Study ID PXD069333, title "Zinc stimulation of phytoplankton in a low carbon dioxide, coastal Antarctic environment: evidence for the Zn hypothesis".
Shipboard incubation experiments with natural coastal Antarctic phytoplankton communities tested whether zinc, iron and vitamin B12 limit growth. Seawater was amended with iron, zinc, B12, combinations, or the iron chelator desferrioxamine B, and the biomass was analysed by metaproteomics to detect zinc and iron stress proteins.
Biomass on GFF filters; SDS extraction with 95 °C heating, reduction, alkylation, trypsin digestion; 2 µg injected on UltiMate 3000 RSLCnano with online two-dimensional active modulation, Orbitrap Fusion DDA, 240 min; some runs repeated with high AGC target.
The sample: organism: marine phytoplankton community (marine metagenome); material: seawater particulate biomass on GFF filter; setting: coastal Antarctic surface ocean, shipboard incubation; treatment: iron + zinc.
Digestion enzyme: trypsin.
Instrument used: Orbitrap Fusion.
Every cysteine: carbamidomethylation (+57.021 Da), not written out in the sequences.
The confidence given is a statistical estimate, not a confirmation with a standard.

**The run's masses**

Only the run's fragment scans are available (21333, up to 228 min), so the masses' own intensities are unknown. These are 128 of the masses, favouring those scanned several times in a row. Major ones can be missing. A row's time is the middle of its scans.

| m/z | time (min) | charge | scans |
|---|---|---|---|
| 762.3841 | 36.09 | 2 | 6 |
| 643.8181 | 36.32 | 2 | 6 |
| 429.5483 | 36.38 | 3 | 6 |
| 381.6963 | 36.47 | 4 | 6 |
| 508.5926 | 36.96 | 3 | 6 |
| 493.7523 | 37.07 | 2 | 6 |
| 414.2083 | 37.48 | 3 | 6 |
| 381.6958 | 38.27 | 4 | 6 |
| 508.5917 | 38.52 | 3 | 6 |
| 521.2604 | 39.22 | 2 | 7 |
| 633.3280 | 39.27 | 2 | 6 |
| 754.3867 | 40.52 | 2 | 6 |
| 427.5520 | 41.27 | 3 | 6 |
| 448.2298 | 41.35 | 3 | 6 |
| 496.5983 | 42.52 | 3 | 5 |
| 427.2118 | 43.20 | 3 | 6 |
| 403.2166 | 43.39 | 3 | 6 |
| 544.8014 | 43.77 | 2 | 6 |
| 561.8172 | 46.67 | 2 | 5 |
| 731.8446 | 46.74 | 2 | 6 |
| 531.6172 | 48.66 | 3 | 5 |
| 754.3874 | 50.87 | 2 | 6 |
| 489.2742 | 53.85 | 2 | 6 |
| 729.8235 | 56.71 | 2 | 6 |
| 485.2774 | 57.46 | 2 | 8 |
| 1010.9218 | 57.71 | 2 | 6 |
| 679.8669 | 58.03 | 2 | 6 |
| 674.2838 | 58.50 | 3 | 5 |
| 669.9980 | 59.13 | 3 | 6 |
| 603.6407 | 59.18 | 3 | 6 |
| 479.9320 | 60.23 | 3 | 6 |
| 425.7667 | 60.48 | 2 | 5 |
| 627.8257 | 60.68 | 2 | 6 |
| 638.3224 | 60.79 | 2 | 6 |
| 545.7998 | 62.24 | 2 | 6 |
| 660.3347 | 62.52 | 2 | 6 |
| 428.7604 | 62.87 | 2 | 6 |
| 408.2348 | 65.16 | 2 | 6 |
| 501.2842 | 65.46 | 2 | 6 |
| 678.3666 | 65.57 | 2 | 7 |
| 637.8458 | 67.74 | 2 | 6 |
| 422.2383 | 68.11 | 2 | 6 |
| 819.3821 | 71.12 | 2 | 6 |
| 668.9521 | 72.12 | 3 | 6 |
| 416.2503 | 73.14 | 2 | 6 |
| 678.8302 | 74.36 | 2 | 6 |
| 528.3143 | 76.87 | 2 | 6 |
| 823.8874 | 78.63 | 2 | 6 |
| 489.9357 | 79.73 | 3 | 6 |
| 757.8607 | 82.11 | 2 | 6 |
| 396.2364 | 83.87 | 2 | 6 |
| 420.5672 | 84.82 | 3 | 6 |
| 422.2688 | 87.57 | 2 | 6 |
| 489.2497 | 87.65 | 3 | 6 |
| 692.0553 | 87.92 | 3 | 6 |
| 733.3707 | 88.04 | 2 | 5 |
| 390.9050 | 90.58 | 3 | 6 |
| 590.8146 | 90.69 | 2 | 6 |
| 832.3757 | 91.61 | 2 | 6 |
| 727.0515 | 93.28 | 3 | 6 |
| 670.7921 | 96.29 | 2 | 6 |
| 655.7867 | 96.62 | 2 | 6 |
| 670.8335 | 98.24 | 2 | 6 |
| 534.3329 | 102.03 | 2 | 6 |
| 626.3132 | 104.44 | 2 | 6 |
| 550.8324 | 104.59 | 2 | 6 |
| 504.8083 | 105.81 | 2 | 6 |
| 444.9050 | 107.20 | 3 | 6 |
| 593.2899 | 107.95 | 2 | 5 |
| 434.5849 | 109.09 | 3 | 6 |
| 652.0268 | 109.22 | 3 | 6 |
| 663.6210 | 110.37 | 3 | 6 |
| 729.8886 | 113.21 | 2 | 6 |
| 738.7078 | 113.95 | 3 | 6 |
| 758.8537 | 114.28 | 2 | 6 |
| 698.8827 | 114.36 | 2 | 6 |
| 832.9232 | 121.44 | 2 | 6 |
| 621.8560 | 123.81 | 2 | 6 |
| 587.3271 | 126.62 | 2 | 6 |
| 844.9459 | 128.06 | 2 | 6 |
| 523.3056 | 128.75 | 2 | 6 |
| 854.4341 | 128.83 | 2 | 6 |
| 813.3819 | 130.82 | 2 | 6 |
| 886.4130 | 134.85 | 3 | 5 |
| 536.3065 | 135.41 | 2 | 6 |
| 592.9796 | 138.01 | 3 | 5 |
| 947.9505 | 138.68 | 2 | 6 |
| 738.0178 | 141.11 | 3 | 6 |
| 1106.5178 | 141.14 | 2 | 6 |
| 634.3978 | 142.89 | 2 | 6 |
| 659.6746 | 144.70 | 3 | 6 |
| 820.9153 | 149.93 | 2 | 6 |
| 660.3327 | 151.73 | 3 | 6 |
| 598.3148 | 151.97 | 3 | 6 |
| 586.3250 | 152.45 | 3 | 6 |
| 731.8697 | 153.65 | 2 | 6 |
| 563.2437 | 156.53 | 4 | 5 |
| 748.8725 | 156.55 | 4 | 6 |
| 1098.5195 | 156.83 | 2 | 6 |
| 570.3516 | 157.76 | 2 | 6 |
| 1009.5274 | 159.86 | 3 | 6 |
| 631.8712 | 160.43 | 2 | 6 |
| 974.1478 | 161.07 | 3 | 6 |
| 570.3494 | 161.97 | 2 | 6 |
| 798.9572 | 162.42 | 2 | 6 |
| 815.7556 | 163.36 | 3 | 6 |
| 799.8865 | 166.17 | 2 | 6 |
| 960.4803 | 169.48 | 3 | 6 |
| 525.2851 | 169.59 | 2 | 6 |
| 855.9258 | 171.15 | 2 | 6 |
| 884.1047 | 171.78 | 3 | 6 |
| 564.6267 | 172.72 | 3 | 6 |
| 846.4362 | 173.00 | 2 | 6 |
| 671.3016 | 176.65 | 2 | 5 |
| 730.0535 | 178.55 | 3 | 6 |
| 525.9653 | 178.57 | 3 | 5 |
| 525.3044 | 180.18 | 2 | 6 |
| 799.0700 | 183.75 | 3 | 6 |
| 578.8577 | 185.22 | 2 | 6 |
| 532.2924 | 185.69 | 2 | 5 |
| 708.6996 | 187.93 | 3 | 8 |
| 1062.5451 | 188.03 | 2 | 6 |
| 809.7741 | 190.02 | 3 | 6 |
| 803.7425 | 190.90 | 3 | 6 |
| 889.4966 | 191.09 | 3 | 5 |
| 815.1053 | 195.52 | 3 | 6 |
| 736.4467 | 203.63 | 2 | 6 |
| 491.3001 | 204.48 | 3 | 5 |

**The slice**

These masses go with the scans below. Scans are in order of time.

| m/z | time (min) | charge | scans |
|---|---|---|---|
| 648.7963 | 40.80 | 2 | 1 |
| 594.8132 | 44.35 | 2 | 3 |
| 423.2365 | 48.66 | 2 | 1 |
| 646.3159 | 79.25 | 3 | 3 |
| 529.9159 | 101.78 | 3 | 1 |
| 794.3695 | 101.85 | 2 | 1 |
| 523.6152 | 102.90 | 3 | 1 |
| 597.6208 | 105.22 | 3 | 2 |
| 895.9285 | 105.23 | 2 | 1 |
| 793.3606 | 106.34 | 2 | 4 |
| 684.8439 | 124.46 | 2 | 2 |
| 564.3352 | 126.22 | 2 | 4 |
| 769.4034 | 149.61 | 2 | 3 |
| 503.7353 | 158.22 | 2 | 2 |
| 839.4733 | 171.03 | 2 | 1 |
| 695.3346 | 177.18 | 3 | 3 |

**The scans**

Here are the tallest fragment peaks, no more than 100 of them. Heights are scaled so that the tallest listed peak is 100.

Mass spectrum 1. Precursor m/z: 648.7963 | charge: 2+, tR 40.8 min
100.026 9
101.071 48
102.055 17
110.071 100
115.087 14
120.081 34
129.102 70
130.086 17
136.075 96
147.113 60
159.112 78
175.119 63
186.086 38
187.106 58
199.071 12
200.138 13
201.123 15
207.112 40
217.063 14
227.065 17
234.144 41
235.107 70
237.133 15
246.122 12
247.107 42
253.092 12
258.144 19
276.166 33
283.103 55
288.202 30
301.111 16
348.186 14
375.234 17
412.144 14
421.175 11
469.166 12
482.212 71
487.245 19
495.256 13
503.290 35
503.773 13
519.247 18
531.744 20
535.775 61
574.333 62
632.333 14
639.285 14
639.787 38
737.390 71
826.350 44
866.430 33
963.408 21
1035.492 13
Suggested sequence: YAVHDSEFNSK
Probability correct: 99%
Fragment ions:
147.113  y1
234.144  y2
348.186  y3
495.256  y4
826.350  y7
963.408  y8
482.212  y8^2
531.744  y9^2
235.107  b2
129.102  y1-H2O
130.086  y1-NH3
207.112  a2
639.787  precursor-H2O^2
469.166  int. HDSE
102.055  E immonium
110.071  H immonium
120.081  F immonium
136.075  Y immonium

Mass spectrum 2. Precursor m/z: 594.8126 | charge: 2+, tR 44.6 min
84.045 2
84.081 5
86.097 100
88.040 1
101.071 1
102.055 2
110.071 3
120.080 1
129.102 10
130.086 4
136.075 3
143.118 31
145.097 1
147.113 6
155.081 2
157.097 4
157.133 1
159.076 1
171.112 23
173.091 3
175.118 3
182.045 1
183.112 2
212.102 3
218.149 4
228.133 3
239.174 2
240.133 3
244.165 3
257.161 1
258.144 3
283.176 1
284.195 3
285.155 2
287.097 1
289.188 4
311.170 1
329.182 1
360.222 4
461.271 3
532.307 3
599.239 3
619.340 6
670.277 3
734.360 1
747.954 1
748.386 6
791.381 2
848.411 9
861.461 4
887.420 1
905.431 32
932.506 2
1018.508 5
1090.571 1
Suggested sequence: GIIGGGDSATAAAK
Probability correct: 99%
Fragment ions:
147.113  y1
218.149  y2
289.188  y3
360.222  y4
461.271  y5
532.307  y6
619.340  y7
734.360  y8
791.381  y9
848.411  y10
905.431  y11
1018.508  y12
171.112  b2
284.195  b3
129.102  y1-H2O
130.086  y1-NH3
887.420  y11-H2O
143.118  a2
145.097  int. AT-CO
155.081  int. AT-H2O
159.076  int. SA
173.091  int. AT
228.133  int. IGG
285.155  int. IGGG
287.097  int. GGGD
84.081  K-NH3 immonium
86.097  L/I immonium
88.040  D immonium

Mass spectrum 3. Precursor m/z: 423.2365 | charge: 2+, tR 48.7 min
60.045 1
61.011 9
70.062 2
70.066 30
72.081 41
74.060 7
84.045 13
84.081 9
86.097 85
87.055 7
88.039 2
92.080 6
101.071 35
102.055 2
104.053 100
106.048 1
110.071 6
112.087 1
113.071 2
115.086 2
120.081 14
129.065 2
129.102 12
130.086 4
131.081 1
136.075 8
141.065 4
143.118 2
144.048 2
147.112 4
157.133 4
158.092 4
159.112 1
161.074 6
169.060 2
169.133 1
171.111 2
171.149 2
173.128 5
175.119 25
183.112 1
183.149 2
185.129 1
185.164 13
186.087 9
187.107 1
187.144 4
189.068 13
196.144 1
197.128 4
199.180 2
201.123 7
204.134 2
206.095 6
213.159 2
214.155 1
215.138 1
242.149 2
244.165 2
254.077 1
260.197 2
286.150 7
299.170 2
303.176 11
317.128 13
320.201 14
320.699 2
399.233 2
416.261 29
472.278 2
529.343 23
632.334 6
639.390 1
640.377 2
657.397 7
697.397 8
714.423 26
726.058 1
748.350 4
Suggested sequence: MGQILQR
Probability correct: 95%
Fragment ions:
175.119  y1
303.176  y2
416.261  y3
529.343  y4
657.397  y5
714.423  y6
189.068  b2
317.128  b3
158.092  y1-NH3
286.150  y2-NH3
399.233  y3-NH3
640.377  y5-NH3
697.397  y6-NH3
161.074  a2
186.087  int. GQ
214.155  int. QI-CO
242.149  int. QI
299.170  int. GQI
84.045  Q-NH3 immonium
86.097  L/I immonium
101.071  Q immonium
104.053  M immonium
112.087  R-NH3 immonium

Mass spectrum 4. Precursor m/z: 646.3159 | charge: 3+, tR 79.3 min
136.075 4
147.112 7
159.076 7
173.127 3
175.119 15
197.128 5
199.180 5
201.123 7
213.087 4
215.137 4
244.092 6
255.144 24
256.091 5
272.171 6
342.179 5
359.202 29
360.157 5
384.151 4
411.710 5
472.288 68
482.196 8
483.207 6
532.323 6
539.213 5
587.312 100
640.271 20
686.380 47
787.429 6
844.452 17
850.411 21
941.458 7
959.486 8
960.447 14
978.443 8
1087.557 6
Suggested sequence: GTGGEHTPIGADGTVDISPR
Probability correct: 99%
Fragment ions:
175.119  y1
272.171  y2
359.202  y3
472.288  y4
587.312  y5
686.380  y6
787.429  y7
844.452  y8
959.486  y9
159.076  b2
539.213  b6
640.271  b7
850.411  b9
255.144  y2-NH3
342.179  y3-NH3
941.458  y9-H2O
384.151  b5-H2O
360.157  b8-H2O^2
960.447  b11-H2O
173.127  int. TV-CO
201.123  int. TV
244.092  int. GGE

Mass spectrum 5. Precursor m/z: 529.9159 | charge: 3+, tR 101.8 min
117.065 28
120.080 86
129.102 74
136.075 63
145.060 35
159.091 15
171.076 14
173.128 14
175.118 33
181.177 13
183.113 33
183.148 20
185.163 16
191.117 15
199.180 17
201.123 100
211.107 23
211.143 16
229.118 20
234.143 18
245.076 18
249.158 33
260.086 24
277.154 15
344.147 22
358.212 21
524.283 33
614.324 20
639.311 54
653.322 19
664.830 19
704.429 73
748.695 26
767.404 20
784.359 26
Suggested sequence: SGDEMTSLKDYVSR
Probability correct: 90%
Fragment ions:
175.118  y1
524.283  y4
639.311  y5
767.404  y6
664.830  y11^2
145.060  b2
260.086  b3
117.065  a2
136.075  Y immonium

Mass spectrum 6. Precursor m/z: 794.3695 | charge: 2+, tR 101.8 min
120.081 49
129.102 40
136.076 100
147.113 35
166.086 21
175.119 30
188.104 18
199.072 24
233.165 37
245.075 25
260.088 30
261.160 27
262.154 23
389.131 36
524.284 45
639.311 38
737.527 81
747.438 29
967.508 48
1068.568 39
Same neutral mass as scan 5, at another charge and at about the same time. The peaks in common include that scan's b3, y1, y4 and y5.
Suggested sequence: SGDEMTSLKDYVSR
Probability correct: 99%
Fragment ions:
175.119  y1
262.154  y2
524.284  y4
639.311  y5
1068.568  y9
260.088  b3
389.131  b4
245.075  int. DE
136.076  Y immonium

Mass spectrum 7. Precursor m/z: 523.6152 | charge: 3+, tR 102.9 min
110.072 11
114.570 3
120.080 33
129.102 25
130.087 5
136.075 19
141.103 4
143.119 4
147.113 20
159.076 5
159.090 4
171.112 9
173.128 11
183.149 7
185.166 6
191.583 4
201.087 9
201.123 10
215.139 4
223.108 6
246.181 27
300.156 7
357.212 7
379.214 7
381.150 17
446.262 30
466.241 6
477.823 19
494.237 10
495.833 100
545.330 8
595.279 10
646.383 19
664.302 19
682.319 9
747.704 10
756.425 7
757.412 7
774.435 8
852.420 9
Suggested sequence: DGAHLTSLGATVAEVK
Probability correct: 99%
Fragment ions:
147.113  y1
246.181  y2
446.262  y4
545.330  y5
646.383  y6
774.435  y8
381.150  b4
494.237  b5
595.279  b6
682.319  b7
852.420  b9
129.102  y1-H2O
130.087  y1-NH3
357.212  y3-H2O
756.425  y8-H2O
757.412  y8-NH3
664.302  b7-H2O
466.241  a5
143.119  int. LG-CO
171.112  int. LG
173.128  int. SL-CO
201.087  int. AE
201.123  int. SL
215.139  int. LT
300.156  int. VAE
110.072  H immonium

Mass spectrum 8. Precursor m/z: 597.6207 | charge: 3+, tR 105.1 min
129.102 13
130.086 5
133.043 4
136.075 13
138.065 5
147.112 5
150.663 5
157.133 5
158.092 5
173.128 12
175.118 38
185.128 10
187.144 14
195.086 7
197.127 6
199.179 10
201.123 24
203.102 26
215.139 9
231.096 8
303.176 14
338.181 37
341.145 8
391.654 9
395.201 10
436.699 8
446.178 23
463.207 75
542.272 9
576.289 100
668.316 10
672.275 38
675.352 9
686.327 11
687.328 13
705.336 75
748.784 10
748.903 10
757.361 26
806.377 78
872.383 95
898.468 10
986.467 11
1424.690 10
Suggested sequence: TVHGFSGADLTEICQR
Probability correct: 99%
Fragment ions:
175.118  y1
303.176  y2
463.207  y3
576.289  y4
705.336  y5
806.377  y6
201.123  b2
338.181  b3
395.201  b4
542.272  b5
686.327  b7
757.361  b8
872.383  b9
436.699  b9^2
158.092  y1-NH3
446.178  y3-NH3
687.328  y5-H2O
668.316  b7-H2O
173.128  a2
187.144  int. LT-CO
195.086  int. HG
197.127  int. LT-H2O
203.102  int. TE-CO
215.139  int. LT
231.096  int. TE
133.043  C(cam) immonium

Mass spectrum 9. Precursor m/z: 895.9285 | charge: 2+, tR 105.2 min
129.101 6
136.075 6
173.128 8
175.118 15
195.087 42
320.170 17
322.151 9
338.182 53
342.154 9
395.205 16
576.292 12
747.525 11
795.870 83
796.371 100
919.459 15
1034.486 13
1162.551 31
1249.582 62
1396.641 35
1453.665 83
Same neutral mass as scan 8, at another charge and at about the same time. The peaks in common include scan 8's b3, b4, y1 and y4.
Suggested sequence: TVHGFSGADLTEICQR
Probability correct: 99%
Fragment ions:
175.118  y1
576.292  y4
919.459  y7
1034.486  y8
1162.551  y10
1249.582  y11
1396.641  y12
1453.665  y13
795.870  y14^2
338.182  b3
395.205  b4
320.170  b3-H2O
173.128  a2
195.087  int. HG
342.154  int. HGF
796.371  y14^2 iso1

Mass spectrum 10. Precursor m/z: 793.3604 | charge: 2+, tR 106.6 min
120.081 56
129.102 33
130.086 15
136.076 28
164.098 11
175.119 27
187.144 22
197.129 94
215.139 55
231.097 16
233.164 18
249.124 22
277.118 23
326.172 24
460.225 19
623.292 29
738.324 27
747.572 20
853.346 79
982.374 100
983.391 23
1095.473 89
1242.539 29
Suggested sequence: LTEFLEDDYNGNR
Probability correct: 99%
Fragment ions:
175.119  y1
460.225  y4
623.292  y5
738.324  y6
853.346  y7
982.374  y8
1095.473  y9
1242.539  y10
215.139  b2
197.129  b2-H2O
326.172  b3-H2O
187.144  a2
231.097  int. TE
249.124  int. EF-CO
277.118  int. EF
120.081  F immonium
136.076  Y immonium

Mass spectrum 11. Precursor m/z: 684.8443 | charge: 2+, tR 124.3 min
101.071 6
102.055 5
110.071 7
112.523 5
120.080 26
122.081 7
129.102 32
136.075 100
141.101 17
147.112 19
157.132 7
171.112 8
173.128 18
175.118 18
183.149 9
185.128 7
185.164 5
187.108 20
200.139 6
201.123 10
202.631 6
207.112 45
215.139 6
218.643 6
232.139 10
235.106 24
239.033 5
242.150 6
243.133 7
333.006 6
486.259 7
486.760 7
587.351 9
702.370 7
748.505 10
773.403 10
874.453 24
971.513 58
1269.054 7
Suggested sequence: AYYPTADLLEGR
Probability correct: 99%
Fragment ions:
175.118  y1
232.139  y2
587.351  y5
702.370  y6
773.403  y7
874.453  y8
971.513  y9
486.259  y9^2
235.106  b2
207.112  a2
215.139  int. LE-CO
243.133  int. LE
102.055  E immonium
136.075  Y immonium
486.760  y9^2 iso1

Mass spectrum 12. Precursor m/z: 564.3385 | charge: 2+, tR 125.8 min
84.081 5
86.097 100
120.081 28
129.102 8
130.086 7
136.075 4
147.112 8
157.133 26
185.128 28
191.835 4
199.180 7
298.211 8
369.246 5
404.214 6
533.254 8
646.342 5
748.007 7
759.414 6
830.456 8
Suggested sequence: LAIAILEEGAK
Probability correct: 99%
Fragment ions:
147.112  y1
404.214  y4
533.254  y5
646.342  y6
759.414  y7
830.456  y8
185.128  b2
298.211  b3
369.246  b4
129.102  y1-H2O
130.086  y1-NH3
157.133  a2
84.081  K-NH3 immonium
86.097  L/I immonium

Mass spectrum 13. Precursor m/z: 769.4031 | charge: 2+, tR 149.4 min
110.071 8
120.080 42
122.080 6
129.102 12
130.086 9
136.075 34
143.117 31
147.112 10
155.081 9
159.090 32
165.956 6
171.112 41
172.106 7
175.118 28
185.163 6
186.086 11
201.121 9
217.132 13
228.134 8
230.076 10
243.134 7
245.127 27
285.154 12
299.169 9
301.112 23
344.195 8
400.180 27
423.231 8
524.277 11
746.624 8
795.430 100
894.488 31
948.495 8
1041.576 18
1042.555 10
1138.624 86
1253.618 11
Suggested sequence: VANDPFVGTLTFTR
Probability correct: 99%
Fragment ions:
175.118  y1
423.231  y3
524.277  y4
795.430  y7
894.488  y8
1041.576  y9
1138.624  y10
171.112  b2
285.154  b3
400.180  b4
143.117  a2
186.086  int. AN
217.132  int. PF-CO
230.076  int. ND
245.127  int. PF
301.112  int. AND
344.195  int. PFV
120.080  F immonium

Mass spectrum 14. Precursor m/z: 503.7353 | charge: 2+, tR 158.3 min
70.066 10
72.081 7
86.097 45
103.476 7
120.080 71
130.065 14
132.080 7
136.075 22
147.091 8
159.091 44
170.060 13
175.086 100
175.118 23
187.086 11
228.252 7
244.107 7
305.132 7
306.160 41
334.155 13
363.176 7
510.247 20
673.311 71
Suggested sequence: FWYFMGR
Probability correct: 95%
Fragment ions:
175.118  y1
363.176  y3
510.247  y4
673.311  y5
334.155  b2
306.160  a2
120.080  F immonium
136.075  Y immonium
159.091  W immonium

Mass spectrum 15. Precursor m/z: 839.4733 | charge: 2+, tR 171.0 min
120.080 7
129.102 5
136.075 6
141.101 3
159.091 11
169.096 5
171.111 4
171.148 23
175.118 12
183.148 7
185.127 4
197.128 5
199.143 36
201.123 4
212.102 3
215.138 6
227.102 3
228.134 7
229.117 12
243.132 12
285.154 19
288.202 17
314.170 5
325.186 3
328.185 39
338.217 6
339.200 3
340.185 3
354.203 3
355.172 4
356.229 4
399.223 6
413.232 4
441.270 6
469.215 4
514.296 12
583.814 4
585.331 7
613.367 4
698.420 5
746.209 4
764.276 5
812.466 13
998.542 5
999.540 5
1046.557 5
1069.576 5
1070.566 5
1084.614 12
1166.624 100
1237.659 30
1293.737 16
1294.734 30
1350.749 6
Suggested sequence: VVEIAPAWNLAPELR
Probability correct: 99%
Fragment ions:
175.118  y1
288.202  y2
514.296  y4
585.331  y5
698.420  y6
812.466  y7
998.542  y8
1069.576  y9
1166.624  y10
583.814  y10^2
1237.659  y11
1350.749  y12
199.143  b2
328.185  b3
441.270  b4
171.148  a2
141.101  int. AP-CO
169.096  int. AP
185.127  int. IA
201.123  int. VE-CO
215.138  int. EI-CO
227.102  int. PE
228.134  int. NL
229.117  int. VE
243.132  int. EI
314.170  int. EIA
340.185  int. PEL
355.172  int. PAW
469.215  int. PAWN
159.091  W immonium
999.540  y8 iso1

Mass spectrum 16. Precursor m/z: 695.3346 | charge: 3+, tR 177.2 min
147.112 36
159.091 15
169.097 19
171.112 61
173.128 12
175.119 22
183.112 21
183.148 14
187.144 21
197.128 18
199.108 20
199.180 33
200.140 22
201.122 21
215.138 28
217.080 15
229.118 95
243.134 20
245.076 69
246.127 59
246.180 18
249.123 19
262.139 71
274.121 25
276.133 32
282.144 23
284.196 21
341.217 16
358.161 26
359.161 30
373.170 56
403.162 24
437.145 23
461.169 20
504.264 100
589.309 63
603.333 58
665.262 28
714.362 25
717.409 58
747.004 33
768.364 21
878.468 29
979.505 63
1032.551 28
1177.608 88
Suggested sequence: IDEFCLEPTTFQVLEDK
Probability correct: 99%
Fragment ions:
147.112  y1
262.139  y2
504.264  y4
603.333  y5
878.468  y7
979.505  y8
1177.608  y10
589.309  y10^2
229.118  b2
358.161  b3
665.262  b5
373.170  y3-H2O
714.362  y6-NH3
201.122  a2
171.112  int. PT-CO
199.108  int. PT
215.138  int. LE-CO
217.080  int. DE-CO
243.134  int. LE
245.076  int. DE
246.127  int. CL-CO
249.123  int. TF
274.121  int. CL
276.133  int. FQ
341.217  int. QVL
403.162  int. CLE
437.145  int. EFC

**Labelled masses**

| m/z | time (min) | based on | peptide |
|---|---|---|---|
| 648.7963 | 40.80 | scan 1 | YAVHDSEFNSK |
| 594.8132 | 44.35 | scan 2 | GIIGGGDSATAAAK |
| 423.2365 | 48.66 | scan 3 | MGQILQR |
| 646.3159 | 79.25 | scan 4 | GTGGEHTPIGADGTVDISPR |
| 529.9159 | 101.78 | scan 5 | SGDEMTSLKDYVSR |
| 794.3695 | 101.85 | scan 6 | SGDEMTSLKDYVSR |
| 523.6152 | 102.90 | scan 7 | DGAHLTSLGATVAEVK |
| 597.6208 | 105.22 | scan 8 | TVHGFSGADLTEICQR |
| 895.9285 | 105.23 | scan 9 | TVHGFSGADLTEICQR |
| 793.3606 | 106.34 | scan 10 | LTEFLEDDYNGNR |
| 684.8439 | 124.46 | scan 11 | AYYPTADLLEGR |
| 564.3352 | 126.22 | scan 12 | LAIAILEEGAK |
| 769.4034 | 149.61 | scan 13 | VANDPFVGTLTFTR |
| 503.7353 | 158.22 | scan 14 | FWYFMGR |
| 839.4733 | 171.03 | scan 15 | VVEIAPAWNLAPELR |
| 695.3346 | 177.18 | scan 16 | IDEFCLEPTTFQVLEDK |